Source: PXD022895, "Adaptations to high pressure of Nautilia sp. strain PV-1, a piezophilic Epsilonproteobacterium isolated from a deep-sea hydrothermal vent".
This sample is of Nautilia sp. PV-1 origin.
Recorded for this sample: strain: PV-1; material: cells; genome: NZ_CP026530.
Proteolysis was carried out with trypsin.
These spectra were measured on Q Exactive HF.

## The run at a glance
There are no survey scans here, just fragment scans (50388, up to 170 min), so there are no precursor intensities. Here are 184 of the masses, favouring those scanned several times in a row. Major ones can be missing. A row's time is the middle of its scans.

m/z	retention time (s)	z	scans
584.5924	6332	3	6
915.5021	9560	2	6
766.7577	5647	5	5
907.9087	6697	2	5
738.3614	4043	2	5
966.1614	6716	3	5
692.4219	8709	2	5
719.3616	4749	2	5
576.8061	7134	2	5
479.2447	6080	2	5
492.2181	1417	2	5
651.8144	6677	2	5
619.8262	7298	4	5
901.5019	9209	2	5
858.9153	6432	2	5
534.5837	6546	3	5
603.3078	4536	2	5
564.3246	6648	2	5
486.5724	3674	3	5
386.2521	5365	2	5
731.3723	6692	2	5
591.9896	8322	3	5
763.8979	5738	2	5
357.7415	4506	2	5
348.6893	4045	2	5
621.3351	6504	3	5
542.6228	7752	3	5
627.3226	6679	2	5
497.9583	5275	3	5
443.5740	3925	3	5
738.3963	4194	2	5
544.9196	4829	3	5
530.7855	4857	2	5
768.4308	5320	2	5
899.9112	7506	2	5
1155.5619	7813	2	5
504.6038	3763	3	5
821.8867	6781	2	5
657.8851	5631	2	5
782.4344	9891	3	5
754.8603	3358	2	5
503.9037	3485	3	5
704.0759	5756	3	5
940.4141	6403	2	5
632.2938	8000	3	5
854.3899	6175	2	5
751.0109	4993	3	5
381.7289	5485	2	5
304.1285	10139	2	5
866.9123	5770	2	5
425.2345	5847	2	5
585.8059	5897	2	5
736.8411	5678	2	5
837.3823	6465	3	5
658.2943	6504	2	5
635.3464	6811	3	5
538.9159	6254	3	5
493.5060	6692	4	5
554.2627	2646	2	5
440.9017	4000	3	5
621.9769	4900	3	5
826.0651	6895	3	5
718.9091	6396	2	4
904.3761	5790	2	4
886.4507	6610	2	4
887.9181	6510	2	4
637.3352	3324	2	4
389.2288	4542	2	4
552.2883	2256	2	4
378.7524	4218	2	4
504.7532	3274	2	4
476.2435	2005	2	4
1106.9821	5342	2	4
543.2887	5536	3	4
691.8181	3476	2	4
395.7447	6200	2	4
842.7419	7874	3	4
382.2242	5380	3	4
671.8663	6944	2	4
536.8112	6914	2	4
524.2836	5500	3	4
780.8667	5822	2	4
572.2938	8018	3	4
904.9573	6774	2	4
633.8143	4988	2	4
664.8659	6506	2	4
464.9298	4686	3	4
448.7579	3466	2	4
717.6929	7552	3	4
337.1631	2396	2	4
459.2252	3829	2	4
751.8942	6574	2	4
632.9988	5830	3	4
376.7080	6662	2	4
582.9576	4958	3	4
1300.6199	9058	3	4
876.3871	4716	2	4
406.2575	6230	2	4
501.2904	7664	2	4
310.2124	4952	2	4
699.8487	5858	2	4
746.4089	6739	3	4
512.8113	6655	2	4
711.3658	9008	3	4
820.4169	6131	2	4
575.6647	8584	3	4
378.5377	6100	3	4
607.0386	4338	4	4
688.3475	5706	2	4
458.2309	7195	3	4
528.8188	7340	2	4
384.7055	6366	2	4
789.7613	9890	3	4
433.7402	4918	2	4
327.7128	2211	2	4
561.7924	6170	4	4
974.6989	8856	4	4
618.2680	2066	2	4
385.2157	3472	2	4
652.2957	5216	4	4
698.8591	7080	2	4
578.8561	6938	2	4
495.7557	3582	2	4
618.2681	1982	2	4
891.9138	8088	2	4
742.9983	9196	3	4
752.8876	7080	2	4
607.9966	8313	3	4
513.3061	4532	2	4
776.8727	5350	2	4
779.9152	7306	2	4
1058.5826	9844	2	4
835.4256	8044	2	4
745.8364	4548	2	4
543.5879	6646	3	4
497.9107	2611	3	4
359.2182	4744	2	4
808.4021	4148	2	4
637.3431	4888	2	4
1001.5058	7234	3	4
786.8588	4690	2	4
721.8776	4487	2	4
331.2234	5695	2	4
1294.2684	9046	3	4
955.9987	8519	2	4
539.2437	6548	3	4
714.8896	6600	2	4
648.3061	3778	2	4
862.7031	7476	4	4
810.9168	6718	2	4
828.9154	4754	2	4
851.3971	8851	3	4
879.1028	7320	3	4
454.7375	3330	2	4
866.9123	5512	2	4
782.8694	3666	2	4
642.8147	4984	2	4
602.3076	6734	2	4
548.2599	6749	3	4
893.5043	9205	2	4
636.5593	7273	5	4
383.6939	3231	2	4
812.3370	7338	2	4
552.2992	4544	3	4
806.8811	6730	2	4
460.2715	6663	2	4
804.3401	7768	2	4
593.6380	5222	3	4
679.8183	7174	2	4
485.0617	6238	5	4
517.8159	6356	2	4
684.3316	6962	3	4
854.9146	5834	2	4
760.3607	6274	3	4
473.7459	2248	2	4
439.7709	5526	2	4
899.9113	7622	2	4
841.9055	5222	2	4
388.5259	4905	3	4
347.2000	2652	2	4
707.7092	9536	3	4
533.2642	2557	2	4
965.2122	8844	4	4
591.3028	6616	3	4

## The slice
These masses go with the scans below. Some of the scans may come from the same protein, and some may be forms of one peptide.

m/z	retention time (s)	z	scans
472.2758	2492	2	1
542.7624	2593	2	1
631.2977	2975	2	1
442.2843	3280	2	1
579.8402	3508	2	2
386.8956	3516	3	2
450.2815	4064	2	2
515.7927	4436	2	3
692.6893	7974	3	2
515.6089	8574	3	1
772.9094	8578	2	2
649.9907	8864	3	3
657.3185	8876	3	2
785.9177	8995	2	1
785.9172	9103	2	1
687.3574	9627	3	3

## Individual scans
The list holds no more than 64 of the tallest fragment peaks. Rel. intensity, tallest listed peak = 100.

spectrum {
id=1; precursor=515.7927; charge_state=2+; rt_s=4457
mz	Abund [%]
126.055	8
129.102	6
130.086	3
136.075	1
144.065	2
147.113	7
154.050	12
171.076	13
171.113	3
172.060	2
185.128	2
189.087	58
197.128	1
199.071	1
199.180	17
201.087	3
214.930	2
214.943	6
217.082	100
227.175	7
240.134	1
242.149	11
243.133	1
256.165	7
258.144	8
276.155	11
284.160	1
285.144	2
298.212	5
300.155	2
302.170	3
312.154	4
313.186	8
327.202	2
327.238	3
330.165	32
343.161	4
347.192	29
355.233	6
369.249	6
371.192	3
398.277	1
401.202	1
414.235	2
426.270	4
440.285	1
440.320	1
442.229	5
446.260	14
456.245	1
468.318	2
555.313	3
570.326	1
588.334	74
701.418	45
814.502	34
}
Likeliest peptide: SELIAAVAEK
Confidence: almost certain
Source protein: Non-specific DNA-binding protein (NAMH_1094, B9LA34, Nautilia profundicola)
Fragment matches: y1-H2O+ (129.102), y1-NH3+ (130.086), y1+ (147.113), AV internal (171.113), IA internal (185.128), a2+ (189.087), b2-H2O+ (199.071), LI-CO internal (199.180), AE internal (201.087), b2+ (217.082), LI internal (227.175), AAV internal (242.149), EL internal (243.133), IAA internal (256.165), y2-H2O+ (258.144), y2+ (276.155), LIA internal (298.212), VAE internal (300.155), a3+ (302.170), b3-H2O+ (312.154), AAVA internal (313.186), b3+ (330.165), y3+ (347.192), IAAV internal (355.233), LIAA internal (369.249), AVAE internal (371.192), y4+ (446.260), y6-H2O+ (570.326), y6+ (588.334), y7+ (701.418), y8+ (814.502)

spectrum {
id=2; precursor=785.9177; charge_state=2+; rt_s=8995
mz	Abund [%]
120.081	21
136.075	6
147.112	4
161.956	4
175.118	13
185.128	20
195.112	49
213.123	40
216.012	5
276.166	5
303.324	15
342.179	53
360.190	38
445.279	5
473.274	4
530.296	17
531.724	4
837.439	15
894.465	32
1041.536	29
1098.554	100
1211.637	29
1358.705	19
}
Likeliest peptide: (+26.02)-VSFIGFGSFEVVTR
Confidence: highly likely
Source protein: Non-specific DNA-binding protein (NAMH_1094, B9LA34, Nautilia profundicola)
Fragment matches: F immonium (120.081), y1+ (175.118), a2+ (185.128), b2-H2O+ (195.112), b2+ (213.123), y2+ (276.166), b3-H2O+ (342.179), b3+ (360.190), a4+ (445.279), b4+ (473.274), b5+ (530.296), y7+ (837.439), y8+ (894.465), y9+ (1041.536), y10+ (1098.554), y11+ (1211.637), y12+ (1358.705)

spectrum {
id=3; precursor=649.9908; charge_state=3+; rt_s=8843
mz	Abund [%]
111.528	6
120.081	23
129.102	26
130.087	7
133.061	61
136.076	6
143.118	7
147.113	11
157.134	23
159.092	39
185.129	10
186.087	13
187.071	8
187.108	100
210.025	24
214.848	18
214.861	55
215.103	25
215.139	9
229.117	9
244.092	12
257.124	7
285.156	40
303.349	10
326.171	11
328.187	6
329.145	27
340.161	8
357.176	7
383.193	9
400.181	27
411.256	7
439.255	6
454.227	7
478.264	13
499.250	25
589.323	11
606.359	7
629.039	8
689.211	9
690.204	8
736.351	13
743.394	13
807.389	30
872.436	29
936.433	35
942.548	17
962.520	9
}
Likeliest peptide: DVNAVIDATIEAM(+15.99)EEALK
Confidence: almost certain
Source protein: Non-specific DNA-binding protein (NAMH_1094, B9LA34, Nautilia profundicola)
Fragment matches: y1-H2O+ (129.102), y1-NH3+ (130.087), y1+ (147.113), a2+ (187.108), b2+ (215.103), VNA internal (285.156), VID internal (328.187), b3+ (329.145), b4+ (400.181), b5+ (499.250), y5+ (589.323), y6+ (736.351), y7-CH4SO+ (743.394), y7+ (807.389), y8-CH4SO+ (872.436), y8+ (936.433)

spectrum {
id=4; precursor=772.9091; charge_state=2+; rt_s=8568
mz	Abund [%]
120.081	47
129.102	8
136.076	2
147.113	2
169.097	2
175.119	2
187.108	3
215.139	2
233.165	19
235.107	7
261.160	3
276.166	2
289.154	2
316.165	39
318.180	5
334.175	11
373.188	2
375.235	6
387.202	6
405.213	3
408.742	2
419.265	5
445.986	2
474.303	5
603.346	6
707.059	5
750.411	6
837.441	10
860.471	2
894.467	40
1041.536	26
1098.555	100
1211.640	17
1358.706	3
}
Relative to scan 2, the neutral mass is about 26.02 Da lighter. The peaks in common include that scan's y1+, y2+, y7+, y8+, y9+, y10+, y11+ and y12+. Shifted by that mass: that scan's b2+ to 187.108, b3+ to 334.175.
Likeliest peptide: VSFIGFGSFEVVTR
Confidence: almost certain
Source protein: Non-specific DNA-binding protein (NAMH_1094, B9LA34, Nautilia profundicola)
Fragment matches: F immonium (120.081), b2-H2O+ (169.097), y1+ (175.119), b2+ (187.108), FI-CO internal (233.165), SF internal (235.107), FI internal (261.160), y2+ (276.166), b3-H2O+ (316.165), FIG internal (318.180), b3+ (334.175), y3+ (375.235), SFIG internal (405.213), y4+ (474.303), y5+ (603.346), y6+ (750.411), y7+ (837.441), y8+ (894.467), y9+ (1041.536), y10+ (1098.555), y11+ (1211.640), y12+ (1358.706)

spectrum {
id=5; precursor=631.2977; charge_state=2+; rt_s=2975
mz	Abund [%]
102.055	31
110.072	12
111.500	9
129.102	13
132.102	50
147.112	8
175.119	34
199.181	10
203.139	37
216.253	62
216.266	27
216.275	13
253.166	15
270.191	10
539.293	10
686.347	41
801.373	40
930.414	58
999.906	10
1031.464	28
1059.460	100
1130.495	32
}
Likeliest peptide: IRTGEEDEEAI
Confidence: almost certain
Source protein: Nitrogen regulatory protein P-II (NAMH_0398, B9L863, Nautilia profundicola)
Fragment matches: E immonium (102.055), y1+ (132.102), y2+ (203.139), b2-NH3+ (253.166), b2+ (270.191), b5-H2O+ (539.293), b6+ (686.347), b7+ (801.373), b8+ (930.414), a9+ (1031.464), b9+ (1059.460), b10+ (1130.495)

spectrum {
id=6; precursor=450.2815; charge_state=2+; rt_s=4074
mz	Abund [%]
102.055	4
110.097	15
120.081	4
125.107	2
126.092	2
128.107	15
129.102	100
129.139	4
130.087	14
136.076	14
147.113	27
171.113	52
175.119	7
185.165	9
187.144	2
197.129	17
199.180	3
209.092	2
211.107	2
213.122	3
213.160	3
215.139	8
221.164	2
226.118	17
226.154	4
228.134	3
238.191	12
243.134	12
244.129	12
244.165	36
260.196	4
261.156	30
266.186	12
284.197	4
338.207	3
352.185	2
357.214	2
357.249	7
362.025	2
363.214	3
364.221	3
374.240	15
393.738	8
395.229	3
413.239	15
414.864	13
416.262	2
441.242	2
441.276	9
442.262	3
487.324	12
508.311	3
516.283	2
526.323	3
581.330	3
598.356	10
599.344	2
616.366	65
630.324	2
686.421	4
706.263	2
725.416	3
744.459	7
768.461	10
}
Likeliest peptide: (+42.01)-LKELLNK
Confidence: about even
Other possibilities: (+42.01)-IKEIINK (less likely); (+42.01)-LKEIINK (less likely)
Mass alone cannot separate the I and L versions.
Source protein: Non-specific DNA-binding protein (NAMH_1094, B9LA34, Nautilia profundicola)
Fragment matches for the first candidate: E immonium (102.055), a1+ (128.107), y1-H2O+ (129.102), y1-NH3+ (130.087), y1+ (147.113), EL-CO internal (215.139), LN internal (228.134), EL internal (243.134), y2-NH3+ (244.129), y4++ (244.165), y2+ (261.156), b2-H2O+ (266.186), b2+ (284.197), y3-NH3+ (357.214), y6-NH3++ (364.221), y3+ (374.240), b3-H2O+ (395.229), b3+ (413.239), parent-H2O++ (441.276), y4+ (487.324), b4-H2O+ (508.311), b4+ (526.323), y5-H2O+ (598.356), y5-NH3+ (599.344), y5+ (616.366), y6+ (744.459)

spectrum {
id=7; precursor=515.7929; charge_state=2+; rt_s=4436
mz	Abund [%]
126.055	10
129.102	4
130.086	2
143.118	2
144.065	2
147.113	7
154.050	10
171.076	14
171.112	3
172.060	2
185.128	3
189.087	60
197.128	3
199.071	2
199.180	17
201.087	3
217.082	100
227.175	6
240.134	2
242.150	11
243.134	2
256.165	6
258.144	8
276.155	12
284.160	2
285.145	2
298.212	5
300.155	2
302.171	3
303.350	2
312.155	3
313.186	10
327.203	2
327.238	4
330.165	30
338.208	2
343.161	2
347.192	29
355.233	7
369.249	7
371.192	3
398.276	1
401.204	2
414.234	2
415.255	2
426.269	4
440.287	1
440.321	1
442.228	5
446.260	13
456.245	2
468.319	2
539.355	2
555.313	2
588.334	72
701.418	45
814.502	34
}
The same precursor as scan 1 and at about the same time. The peaks in common include scan 1's b3+, y1+, y2+, y3+, y4+, y6+, y7+ and y8+.
Likeliest peptide: SELIAAVAEK
Confidence: almost certain
Source protein: Non-specific DNA-binding protein (NAMH_1094, B9LA34, Nautilia profundicola)
Fragment matches: y1-H2O+ (129.102), y1-NH3+ (130.086), AV-CO internal (143.118), y1+ (147.113), AV internal (171.112), IA internal (185.128), a2+ (189.087), b2-H2O+ (199.071), LI-CO internal (199.180), AE internal (201.087), b2+ (217.082), LI internal (227.175), AAV internal (242.150), EL internal (243.134), IAA internal (256.165), y2-H2O+ (258.144), y2+ (276.155), LIA internal (298.212), VAE internal (300.155), a3+ (302.171), b3-H2O+ (312.155), AAVA internal (313.186), b3+ (330.165), y3+ (347.192), IAAV internal (355.233), LIAA internal (369.249), AVAE internal (371.192), y4+ (446.260), y6+ (588.334), y7+ (701.418), y8+ (814.502)

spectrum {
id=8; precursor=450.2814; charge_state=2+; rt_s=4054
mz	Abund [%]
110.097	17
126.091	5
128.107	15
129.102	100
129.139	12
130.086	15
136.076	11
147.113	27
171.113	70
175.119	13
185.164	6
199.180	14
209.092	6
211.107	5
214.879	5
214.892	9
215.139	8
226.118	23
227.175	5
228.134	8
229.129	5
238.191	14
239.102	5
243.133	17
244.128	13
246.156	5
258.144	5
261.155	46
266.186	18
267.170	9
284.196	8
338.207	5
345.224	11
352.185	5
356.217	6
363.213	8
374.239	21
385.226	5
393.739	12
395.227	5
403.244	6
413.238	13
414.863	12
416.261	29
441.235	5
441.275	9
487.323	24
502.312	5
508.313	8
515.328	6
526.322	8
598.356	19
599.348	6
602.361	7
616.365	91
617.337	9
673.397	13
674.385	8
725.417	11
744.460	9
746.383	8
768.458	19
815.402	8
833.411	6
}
Likeliest peptide: (+42.01)-LKELLNK
Confidence: about even
Other possibilities: (+42.01)-IKEIINK (less likely); (+42.01)-LKEIINK (less likely)
Mass alone cannot separate the I and L versions.
Source protein: Non-specific DNA-binding protein (NAMH_1094, B9LA34, Nautilia profundicola)
Fragment matches for the first candidate: a1+ (128.107), y1-H2O+ (129.102), y1-NH3+ (130.086), y1+ (147.113), y2-NH3+ (244.128), y2+ (261.155), b2-H2O+ (266.186), b2-NH3+ (267.170), b2+ (284.196), ELL-H2O internal (338.207), ELL internal (356.217), y3+ (374.239), b3-H2O+ (395.227), b3+ (413.238), parent-H2O++ (441.275), y4+ (487.323), b4-H2O+ (508.313), b4+ (526.322), y5-H2O+ (598.356), y5+ (616.365), y6+ (744.460)

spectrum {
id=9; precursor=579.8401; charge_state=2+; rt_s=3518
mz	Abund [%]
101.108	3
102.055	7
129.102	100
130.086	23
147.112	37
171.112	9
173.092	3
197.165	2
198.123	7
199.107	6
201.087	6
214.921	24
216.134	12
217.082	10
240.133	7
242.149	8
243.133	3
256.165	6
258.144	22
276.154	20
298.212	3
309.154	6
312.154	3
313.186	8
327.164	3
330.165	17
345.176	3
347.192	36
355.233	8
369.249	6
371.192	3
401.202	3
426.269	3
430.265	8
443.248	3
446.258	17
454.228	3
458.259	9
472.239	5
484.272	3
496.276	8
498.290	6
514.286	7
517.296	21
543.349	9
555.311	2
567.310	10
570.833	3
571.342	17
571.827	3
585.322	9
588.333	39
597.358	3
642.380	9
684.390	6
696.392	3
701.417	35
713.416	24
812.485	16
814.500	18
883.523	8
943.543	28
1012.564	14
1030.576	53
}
Compared with scan 7, this peptide measures about 128.09 Da heavier. Recurring here: that scan's y1+, y2+, y3+, y4+, y6+, y7+ and y8+. Shifted by that mass: that scan's b2+ to 345.176 (b3+ here), b3+ to 458.259 (b4+ here).
Likeliest peptide: KSELIAAVAEK
Confidence: almost certain
Source protein: Non-specific DNA-binding protein (NAMH_1094, B9LA34, Nautilia profundicola)
Fragment matches: a1+ (101.108), E immonium (102.055), y1-H2O+ (129.102), y1-NH3+ (130.086), y1+ (147.112), AV internal (171.112), AE-CO internal (173.092), b2-H2O+ (198.123), b2-NH3+ (199.107), AE internal (201.087), b2+ (216.134), SE internal (217.082), AAV internal (242.149), EL internal (243.133), IAA internal (256.165), y2-H2O+ (258.144), y2+ (276.154), LIA internal (298.212), AAVA internal (313.186), b3-H2O+ (327.164), y3-NH3+ (330.165), b3+ (345.176), y3+ (347.192), IAAV internal (355.233), LIAA internal (369.249), AVAE internal (371.192), a4+ (430.265), SELI internal (443.248), y4+ (446.258), b4+ (458.259), y5+ (517.296), a5+ (543.349), parent-H2O++ (570.833), b5+ (571.342), y6+ (588.333), b6+ (642.380), y7-NH3+ (684.390), b7-NH3+ (696.392), y7+ (701.417), b7+ (713.416), b8+ (812.485), y8+ (814.500), b9+ (883.523), y9+ (943.543), b10+ (1012.564), y10+ (1030.576)

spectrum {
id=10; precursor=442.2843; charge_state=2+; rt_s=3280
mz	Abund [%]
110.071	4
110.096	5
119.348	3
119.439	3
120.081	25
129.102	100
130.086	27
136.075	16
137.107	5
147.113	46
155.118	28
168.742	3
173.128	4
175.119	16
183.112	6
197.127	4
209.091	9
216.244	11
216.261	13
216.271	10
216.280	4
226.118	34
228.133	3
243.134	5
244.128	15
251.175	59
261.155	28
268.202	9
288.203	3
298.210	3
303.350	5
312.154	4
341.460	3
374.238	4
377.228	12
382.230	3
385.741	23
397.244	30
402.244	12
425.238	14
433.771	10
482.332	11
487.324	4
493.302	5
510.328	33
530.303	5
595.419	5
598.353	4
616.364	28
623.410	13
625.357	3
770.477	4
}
Likeliest peptide: unknown

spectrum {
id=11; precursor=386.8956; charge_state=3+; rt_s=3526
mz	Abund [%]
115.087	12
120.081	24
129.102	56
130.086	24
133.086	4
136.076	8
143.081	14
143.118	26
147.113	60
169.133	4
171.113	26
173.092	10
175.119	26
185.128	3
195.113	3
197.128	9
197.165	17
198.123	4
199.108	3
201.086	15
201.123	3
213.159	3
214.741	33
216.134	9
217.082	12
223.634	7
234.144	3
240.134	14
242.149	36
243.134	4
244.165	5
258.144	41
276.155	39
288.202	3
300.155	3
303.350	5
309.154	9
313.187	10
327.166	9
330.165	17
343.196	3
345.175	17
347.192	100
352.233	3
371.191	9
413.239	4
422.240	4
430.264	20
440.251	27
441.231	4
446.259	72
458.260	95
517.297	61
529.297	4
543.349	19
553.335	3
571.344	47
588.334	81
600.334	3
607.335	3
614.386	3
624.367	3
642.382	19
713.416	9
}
Same neutral mass as scan 9, in a different charge state and at about the same time. The peaks in common include scan 9's b6+, b7+, y1+, y2+, y3+, y4+, y5+ and y6+.
Likeliest peptide: KSELIAAVAEK
Confidence: almost certain
Source protein: Non-specific DNA-binding protein (NAMH_1094, B9LA34, Nautilia profundicola)
Fragment matches: AA-CO internal (115.087), y1-H2O+ (129.102), y1-NH3+ (130.086), AA internal (143.081), AV-CO internal (143.118), y1+ (147.113), AV internal (171.113), b3++ (173.092), IA internal (185.128), b2-H2O+ (198.123), b2-NH3+ (199.108), AE internal (201.086), b2+ (216.134), SE internal (217.082), y4++ (223.634), AAV internal (242.149), EL internal (243.134), y2-H2O+ (258.144), y2+ (276.155), VAE internal (300.155), AAVA internal (313.187), b3-H2O+ (327.166), y3-NH3+ (330.165), b3+ (345.175), y3+ (347.192), AVAE internal (371.191), a4+ (430.264), b4-H2O+ (440.251), b4-NH3+ (441.231), y4+ (446.259), b4+ (458.260), y5+ (517.297), a5+ (543.349), b5-H2O+ (553.335), b5+ (571.344), y6+ (588.334), a6+ (614.386), b6-H2O+ (624.367), b6+ (642.382), b7+ (713.416)

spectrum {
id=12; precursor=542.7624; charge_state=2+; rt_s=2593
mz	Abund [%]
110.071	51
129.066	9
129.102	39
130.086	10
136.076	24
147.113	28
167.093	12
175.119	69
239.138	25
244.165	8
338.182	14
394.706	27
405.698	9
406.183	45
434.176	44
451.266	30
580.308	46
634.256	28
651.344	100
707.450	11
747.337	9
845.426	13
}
Likeliest peptide: (-17.03)-QQGHAELYR
Confidence: almost certain
Source protein: Nitrogen regulatory protein P-II (NAMH_0398, B9L863, Nautilia profundicola)
Fragment matches: H immonium (110.071), Y immonium (136.076), y1+ (175.119), y2+ (338.182), y6++ (394.706), a4+ (406.183), b4+ (434.176), y3+ (451.266), y4+ (580.308), b6+ (634.256), y5+ (651.344), b7+ (747.337), y7+ (845.426)

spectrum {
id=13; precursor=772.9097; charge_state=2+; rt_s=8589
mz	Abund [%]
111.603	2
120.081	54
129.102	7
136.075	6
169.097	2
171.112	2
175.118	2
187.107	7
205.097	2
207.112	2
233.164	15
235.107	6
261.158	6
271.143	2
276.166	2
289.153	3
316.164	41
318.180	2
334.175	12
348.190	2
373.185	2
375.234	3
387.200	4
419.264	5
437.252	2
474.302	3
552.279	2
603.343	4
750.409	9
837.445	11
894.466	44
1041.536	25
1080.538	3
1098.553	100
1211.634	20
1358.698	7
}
Same precursor as scan 4 and at about the same time. Shared peaks include that scan's y5+, y6+, y7+, y8+, y9+, y10+, y11+ and y12+.
Likeliest peptide: VSFIGFGSFEVVTR
Confidence: almost certain
Source protein: Non-specific DNA-binding protein (NAMH_1094, B9LA34, Nautilia profundicola)
Fragment matches: F immonium (120.081), b2-H2O+ (169.097), IG internal (171.112), y1+ (175.118), b2+ (187.107), GF internal (205.097), SF-CO internal (207.112), FI-CO internal (233.164), SF internal (235.107), FI internal (261.158), y2+ (276.166), b3-H2O+ (316.164), FIG internal (318.180), b3+ (334.175), SFI internal (348.190), y3+ (375.234), y4+ (474.302), y5+ (603.343), y6+ (750.409), y7+ (837.445), y8+ (894.466), y9+ (1041.536), y10-H2O+ (1080.538), y10+ (1098.553), y11+ (1211.634), y12+ (1358.698)

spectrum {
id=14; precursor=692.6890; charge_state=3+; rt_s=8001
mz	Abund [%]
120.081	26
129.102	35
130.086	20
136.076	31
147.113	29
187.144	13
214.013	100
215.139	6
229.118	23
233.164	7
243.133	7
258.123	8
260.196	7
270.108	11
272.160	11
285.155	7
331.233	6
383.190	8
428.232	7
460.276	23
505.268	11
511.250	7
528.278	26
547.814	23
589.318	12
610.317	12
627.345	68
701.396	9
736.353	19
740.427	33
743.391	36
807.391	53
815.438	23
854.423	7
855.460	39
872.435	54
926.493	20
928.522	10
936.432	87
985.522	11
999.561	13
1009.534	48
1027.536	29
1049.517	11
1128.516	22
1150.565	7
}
Compared with scan 3, this peptide measures about 128.09 Da heavier. Shared peaks include that scan's y1+, y5+, y6+, y7+ and y8+. Shifted by that mass: that scan's b4+ to 528.278 (b5+ here), b5+ to 627.345 (b6+ here).
Likeliest peptide: KDVNAVIDATIEAM(+15.99)EEALK
Confidence: almost certain
Source protein: Non-specific DNA-binding protein (NAMH_1094, B9LA34, Nautilia profundicola)
Fragment matches: y1-H2O+ (129.102), y1-NH3+ (130.086), y1+ (147.113), TI-CO internal (187.144), TI internal (215.139), ID internal (229.118), IE internal (243.133), y2+ (260.196), VNA internal (285.155), y3+ (331.233), b8++ (428.232), y4+ (460.276), b10-H2O++ (505.268), b5-NH3+ (511.250), b5+ (528.278), y5+ (589.318), b6-NH3+ (610.317), b6+ (627.345), y6+ (736.353), b7+ (740.427), y7-CH4SO+ (743.391), y7+ (807.391), b8+ (855.460), y8-CH4SO+ (872.435), b9+ (926.493), y8+ (936.432), y9-CH4SO+ (985.522), b10-H2O+ (1009.534), b10+ (1027.536), y9+ (1049.517), y10+ (1150.565)

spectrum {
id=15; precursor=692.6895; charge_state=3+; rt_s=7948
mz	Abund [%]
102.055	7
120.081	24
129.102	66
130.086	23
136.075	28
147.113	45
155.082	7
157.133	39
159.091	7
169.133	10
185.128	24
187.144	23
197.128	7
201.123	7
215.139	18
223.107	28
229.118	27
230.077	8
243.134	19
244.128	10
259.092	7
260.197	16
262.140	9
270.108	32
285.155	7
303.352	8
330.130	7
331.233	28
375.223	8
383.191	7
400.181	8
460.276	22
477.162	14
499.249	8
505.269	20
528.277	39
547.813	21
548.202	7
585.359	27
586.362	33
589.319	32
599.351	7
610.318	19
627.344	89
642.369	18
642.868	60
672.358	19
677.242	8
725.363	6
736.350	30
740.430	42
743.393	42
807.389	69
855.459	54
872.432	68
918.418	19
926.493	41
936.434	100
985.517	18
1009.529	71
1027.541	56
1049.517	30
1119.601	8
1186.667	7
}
Same precursor as scan 14. Recurring here: scan 14's y2+, y3+, y4+, y5+, y6+, y7+, y8+ and y9+.
Likeliest peptide: KDVNAVIDATIEAM(+15.99)EEALK
Confidence: almost certain
Source protein: Non-specific DNA-binding protein (NAMH_1094, B9LA34, Nautilia profundicola)
Fragment matches: E immonium (102.055), y1-H2O+ (129.102), y1-NH3+ (130.086), y1+ (147.113), AL-CO internal (157.133), AL internal (185.128), TI-CO internal (187.144), TI-H2O internal (197.128), ID-CO internal (201.123), TI internal (215.139), ID internal (229.118), IE internal (243.134), b2+ (244.128), EE internal (259.092), y2+ (260.197), VNA internal (285.155), EEA internal (330.130), y3+ (331.233), DVNA internal (400.181), y4+ (460.276), EAM(+15.99)E internal (477.162), b10-H2O++ (505.269), b5+ (528.277), y5+ (589.319), a6+ (599.351), b6-NH3+ (610.318), b6+ (627.344), y6-CH4SO+ (672.358), y13++ (725.363), y6+ (736.350), b7+ (740.430), y7-CH4SO+ (743.393), y7+ (807.389), b8+ (855.459), y8-CH4SO+ (872.432), y8-H2O+ (918.418), b9+ (926.493), y8+ (936.434), y9-CH4SO+ (985.517), b10-H2O+ (1009.529), b10+ (1027.541), y9+ (1049.517)

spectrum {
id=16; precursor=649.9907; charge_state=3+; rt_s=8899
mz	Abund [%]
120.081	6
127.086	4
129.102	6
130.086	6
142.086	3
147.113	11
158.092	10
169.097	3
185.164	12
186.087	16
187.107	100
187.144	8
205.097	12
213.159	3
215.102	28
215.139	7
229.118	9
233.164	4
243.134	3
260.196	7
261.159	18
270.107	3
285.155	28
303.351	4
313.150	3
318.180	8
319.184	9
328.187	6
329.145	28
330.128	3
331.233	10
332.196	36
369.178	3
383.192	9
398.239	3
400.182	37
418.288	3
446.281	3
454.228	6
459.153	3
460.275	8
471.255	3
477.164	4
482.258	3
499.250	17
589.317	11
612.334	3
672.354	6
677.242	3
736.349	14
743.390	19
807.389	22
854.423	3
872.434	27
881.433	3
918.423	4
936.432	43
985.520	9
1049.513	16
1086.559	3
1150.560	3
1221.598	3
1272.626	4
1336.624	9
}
The same precursor as scan 3. Shared peaks include that scan's b3+, b4+, b5+, y1+, y5+, y6+, y7+ and y8+.
Likeliest peptide: DVNAVIDATIEAM(+15.99)EEALK
Confidence: almost certain
Source protein: Non-specific DNA-binding protein (NAMH_1094, B9LA34, Nautilia profundicola)
Fragment matches: y1-H2O+ (129.102), y1-NH3+ (130.086), y1+ (147.113), NA-CO internal (158.092), VI-CO internal (185.164), NA internal (186.087), a2+ (187.107), TI-CO internal (187.144), VI internal (213.159), b2+ (215.102), TI internal (215.139), ID internal (229.118), IE internal (243.134), y2+ (260.196), VNA internal (285.155), VID internal (328.187), b3+ (329.145), EEA internal (330.128), y3+ (331.233), NAVI internal (398.239), b4+ (400.182), y4+ (460.275), a5+ (471.255), EAM(+15.99)E internal (477.164), b5+ (499.250), y5+ (589.317), b6+ (612.334), y6-CH4SO+ (672.354), y6+ (736.349), y7-CH4SO+ (743.390), y7+ (807.389), y8-CH4SO+ (872.434), b9-H2O+ (881.433), y8-H2O+ (918.423), y8+ (936.432), y9-CH4SO+ (985.520), y9+ (1049.513), y10-CH4SO+ (1086.559), y10+ (1150.560), y11+ (1221.598), y12-CH4SO+ (1272.626), y12+ (1336.624)

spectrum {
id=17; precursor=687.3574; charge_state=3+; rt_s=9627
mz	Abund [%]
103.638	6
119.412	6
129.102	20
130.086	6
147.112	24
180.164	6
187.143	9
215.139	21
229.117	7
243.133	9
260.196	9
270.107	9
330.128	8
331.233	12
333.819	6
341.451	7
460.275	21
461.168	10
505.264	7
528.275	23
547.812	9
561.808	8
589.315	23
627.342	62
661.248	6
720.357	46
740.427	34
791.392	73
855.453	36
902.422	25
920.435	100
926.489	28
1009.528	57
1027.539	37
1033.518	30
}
Relative to scan 14, this peptide measures about 15.99 Da lighter. The peaks in common include that scan's b8+, b9+, b10+, y1+, y2+, y3+, y4+ and y5+. Moved by the same mass: that scan's y6+ to 720.357, y7+ to 791.392, y8+ to 920.435, y9+ to 1033.518.
Likeliest peptide: KDVNAVIDATIEAMEEALK
Confidence: almost certain
Source protein: Non-specific DNA-binding protein (NAMH_1094, B9LA34, Nautilia profundicola)
Fragment matches: y1-H2O+ (129.102), y1-NH3+ (130.086), y1+ (147.112), TI-CO internal (187.143), TI internal (215.139), ID internal (229.117), IE internal (243.133), y2+ (260.196), EEA internal (330.128), y3+ (331.233), y4+ (460.275), EAME internal (461.168), b10-H2O++ (505.264), b5+ (528.275), b11-H2O++ (561.808), y5+ (589.315), b6+ (627.342), y6+ (720.357), b7+ (740.427), y7+ (791.392), b8+ (855.453), y8-H2O+ (902.422), y8+ (920.435), b9+ (926.489), b10-H2O+ (1009.528), b10+ (1027.539), y9+ (1033.518)

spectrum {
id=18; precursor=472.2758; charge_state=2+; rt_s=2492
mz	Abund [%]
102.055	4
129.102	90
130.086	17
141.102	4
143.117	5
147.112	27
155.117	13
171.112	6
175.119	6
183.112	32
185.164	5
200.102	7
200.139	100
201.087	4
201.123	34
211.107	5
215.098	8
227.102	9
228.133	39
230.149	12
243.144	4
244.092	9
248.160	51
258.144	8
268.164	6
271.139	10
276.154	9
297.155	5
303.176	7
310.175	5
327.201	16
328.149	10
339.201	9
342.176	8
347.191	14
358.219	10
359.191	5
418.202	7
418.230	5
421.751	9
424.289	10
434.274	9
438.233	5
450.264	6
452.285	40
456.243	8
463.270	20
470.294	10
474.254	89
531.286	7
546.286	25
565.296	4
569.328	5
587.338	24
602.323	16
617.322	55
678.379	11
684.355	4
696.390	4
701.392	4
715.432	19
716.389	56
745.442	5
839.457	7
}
Likeliest peptide: EVKIPETK
Confidence: highly likely
Source protein: Non-specific DNA-binding protein (NAMH_1094, B9LA34, Nautilia profundicola)
Fragment matches: a1+ (102.055), y1-H2O+ (129.102), y1-NH3+ (130.086), y1+ (147.112), a2+ (201.123), b2-H2O+ (211.107), y2-H2O+ (230.149), y2+ (248.160), PET internal (328.149), b3-H2O+ (339.201), y6++ (358.219), y3-H2O+ (359.191), b4-H2O+ (452.285), y4-H2O+ (456.243), parent-H2O++ (463.270), b4+ (470.294), y4+ (474.254), y5-H2O+ (569.328), y5+ (587.338), b6-H2O+ (678.379), b6+ (696.390), y6+ (715.432)

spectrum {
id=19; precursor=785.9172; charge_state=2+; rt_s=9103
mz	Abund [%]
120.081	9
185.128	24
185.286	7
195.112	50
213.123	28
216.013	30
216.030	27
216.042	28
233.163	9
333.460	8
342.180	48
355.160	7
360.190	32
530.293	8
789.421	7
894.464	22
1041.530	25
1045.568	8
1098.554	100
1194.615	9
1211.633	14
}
Likeliest peptide: (+26.02)-VSFIGFGSFEVVTR
Confidence: about even
Source protein: Non-specific DNA-binding protein (NAMH_1094, B9LA34, Nautilia profundicola), if the peptide is right
Fragment matches: F immonium (120.081), a2+ (185.128), b2-H2O+ (195.112), b2+ (213.123), b3-H2O+ (342.180), b3+ (360.190), b5+ (530.293), y8+ (894.464), y9+ (1041.530), y10+ (1098.554), y11-NH3+ (1194.615), y11+ (1211.633)

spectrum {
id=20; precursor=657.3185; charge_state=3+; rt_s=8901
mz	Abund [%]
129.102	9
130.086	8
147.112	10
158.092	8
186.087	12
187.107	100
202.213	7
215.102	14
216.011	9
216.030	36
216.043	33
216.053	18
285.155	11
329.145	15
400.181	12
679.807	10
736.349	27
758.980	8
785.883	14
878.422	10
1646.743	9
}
Likeliest peptide: DVNAVIDATIEAM(+15.99)EEALK with a sodium ion in place of a proton (+21.982 Da) (unlocalised)
Confidence: about even
Source protein: Non-specific DNA-binding protein (NAMH_1094, B9LA34, Nautilia profundicola), if the peptide is right
Fragment matches: y1-H2O+ (129.102), y1-NH3+ (130.086), y1+ (147.112), NA-CO internal (158.092), NA internal (186.087), a2+ (187.107), b2+ (215.102), VNA internal (285.155), b3+ (329.145), b4+ (400.181), y12++ (679.807), y6+ (736.349), y14++ (785.883), y16++ (878.422), b16-CH4SO+ (1646.743)

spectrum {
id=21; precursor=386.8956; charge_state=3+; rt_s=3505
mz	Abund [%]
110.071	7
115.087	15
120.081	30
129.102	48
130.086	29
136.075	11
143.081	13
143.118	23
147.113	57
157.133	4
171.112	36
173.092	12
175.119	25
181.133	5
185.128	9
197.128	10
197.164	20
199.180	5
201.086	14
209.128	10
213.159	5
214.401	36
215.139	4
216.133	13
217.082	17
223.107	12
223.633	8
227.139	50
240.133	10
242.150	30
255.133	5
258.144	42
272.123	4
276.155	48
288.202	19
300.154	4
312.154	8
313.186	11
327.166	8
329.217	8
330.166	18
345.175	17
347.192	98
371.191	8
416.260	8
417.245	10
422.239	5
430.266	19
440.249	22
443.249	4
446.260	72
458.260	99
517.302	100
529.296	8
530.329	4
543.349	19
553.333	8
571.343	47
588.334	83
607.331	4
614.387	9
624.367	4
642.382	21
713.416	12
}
The same precursor as scan 11 and at about the same time. Recurring here: scan 11's b7+, y1+, y2+, y3+, y4+, y4++, y5+ and y6+.
Likeliest peptide: KSELIAAVAEK
Confidence: almost certain
Source protein: Non-specific DNA-binding protein (NAMH_1094, B9LA34, Nautilia profundicola)
Fragment matches: AA-CO internal (115.087), y1-H2O+ (129.102), y1-NH3+ (130.086), AA internal (143.081), AV-CO internal (143.118), y1+ (147.113), IA-CO internal (157.133), AV internal (171.112), b3++ (173.092), IA internal (185.128), AE internal (201.086), b2+ (216.133), SE internal (217.082), y4++ (223.633), AAV internal (242.150), y2-H2O+ (258.144), y2+ (276.155), VAE internal (300.154), AAVA internal (313.186), b3-H2O+ (327.166), y3-NH3+ (330.166), b3+ (345.175), y3+ (347.192), AVAE internal (371.191), a4+ (430.266), b4-H2O+ (440.249), SELI internal (443.249), y4+ (446.260), b4+ (458.260), y5+ (517.302), a5+ (543.349), b5-H2O+ (553.333), b5+ (571.343), y6+ (588.334), a6+ (614.387), b6-H2O+ (624.367), b6+ (642.382), b7+ (713.416)

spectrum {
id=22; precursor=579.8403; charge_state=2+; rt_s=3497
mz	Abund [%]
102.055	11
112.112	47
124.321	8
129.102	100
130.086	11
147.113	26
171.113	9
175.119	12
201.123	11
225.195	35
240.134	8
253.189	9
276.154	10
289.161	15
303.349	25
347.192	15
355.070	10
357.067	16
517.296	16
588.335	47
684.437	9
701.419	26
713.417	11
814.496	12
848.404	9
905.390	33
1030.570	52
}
Same precursor as scan 9 and at about the same time. Recurring here: that scan's y1+, y2+, y3+, y5+, y6+, y7+, y8+ and y10+.
Likeliest peptide: KSELIAAVAEK
Confidence: almost certain
Source protein: Non-specific DNA-binding protein (NAMH_1094, B9LA34, Nautilia profundicola)
Fragment matches: E immonium (102.055), y1-H2O+ (129.102), y1-NH3+ (130.086), y1+ (147.113), y2+ (276.154), y3+ (347.192), y5+ (517.296), y6+ (588.335), y7+ (701.419), b7+ (713.417), y8+ (814.496), y10+ (1030.570)

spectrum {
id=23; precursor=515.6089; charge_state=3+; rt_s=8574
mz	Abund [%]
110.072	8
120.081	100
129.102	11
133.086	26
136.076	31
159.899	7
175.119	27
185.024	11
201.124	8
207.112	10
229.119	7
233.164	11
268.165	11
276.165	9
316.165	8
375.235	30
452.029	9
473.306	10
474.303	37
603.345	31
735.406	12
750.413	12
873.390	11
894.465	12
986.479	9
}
The same neutral mass as scan 13, at another charge and at about the same time. Recurring here: scan 13's y1+, y2+, y3+, y4+, y5+, y6+ and y8+.
Likeliest peptide: VSFIGFGSFEVVTR
Confidence: almost certain
Source protein: Non-specific DNA-binding protein (NAMH_1094, B9LA34, Nautilia profundicola)
Fragment matches: F immonium (120.081), y1+ (175.119), VT internal (201.124), EV internal (229.119), y2+ (276.165), b3-H2O+ (316.165), y3+ (375.235), y4+ (474.303), y5+ (603.345), y6+ (750.413), y8+ (894.465)

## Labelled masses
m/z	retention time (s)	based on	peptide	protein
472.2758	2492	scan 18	EVKIPETK	Non-specific DNA-binding protein (B9LA34)
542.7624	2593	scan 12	(-17.03)-QQGHAELYR	Nitrogen regulatory protein P-II (B9L863)
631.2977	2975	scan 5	IRTGEEDEEAI	Nitrogen regulatory protein P-II (B9L863)
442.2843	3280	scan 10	unknown	-
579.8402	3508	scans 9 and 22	KSELIAAVAEK	Non-specific DNA-binding protein (B9LA34)
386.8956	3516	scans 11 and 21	KSELIAAVAEK	Non-specific DNA-binding protein (B9LA34)
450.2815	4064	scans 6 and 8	(+42.01)-LKELLNK (I or L uncertain)	Non-specific DNA-binding protein (B9LA34)
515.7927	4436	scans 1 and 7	SELIAAVAEK	Non-specific DNA-binding protein (B9LA34)
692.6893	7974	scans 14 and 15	KDVNAVIDATIEAM(+15.99)EEALK	Non-specific DNA-binding protein (B9LA34)
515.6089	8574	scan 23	VSFIGFGSFEVVTR	Non-specific DNA-binding protein (B9LA34)
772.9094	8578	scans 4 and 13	VSFIGFGSFEVVTR	Non-specific DNA-binding protein (B9LA34)
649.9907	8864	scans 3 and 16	DVNAVIDATIEAM(+15.99)EEALK	Non-specific DNA-binding protein (B9LA34)
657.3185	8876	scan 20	DVNAVIDATIEAM(+15.99)EEALK plus a sodium ion in place of a proton (+21.982 Da), site not determined (only a guess)	Non-specific DNA-binding protein (B9LA34), if the peptide is right
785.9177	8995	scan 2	(+26.02)-VSFIGFGSFEVVTR	Non-specific DNA-binding protein (B9LA34)
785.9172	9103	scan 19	(+26.02)-VSFIGFGSFEVVTR (only a guess)	Non-specific DNA-binding protein (B9LA34), if the peptide is right
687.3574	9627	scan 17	KDVNAVIDATIEAMEEALK	Non-specific DNA-binding protein (B9LA34)

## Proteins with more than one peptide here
- Scans 1, 2, 3, 4, 6, 7, 8, 9, 11, 13, 14, 15, 16, 17, 18, 21, 22 and 23: 7 peptides of Non-specific DNA-binding protein (NAMH_1094, B9LA34, Nautilia profundicola). These scans cover residues 3-13, 19-37, 42-55, 68-75 and 85-91 of its 91 residues. Scans 19 and 20 may belong here too.
- Scans 5 and 12: 2 peptides of Nitrogen regulatory protein P-II (NAMH_0398, B9L863, Nautilia profundicola). These scans cover residues 39-47 and 102-112 of its 112 residues.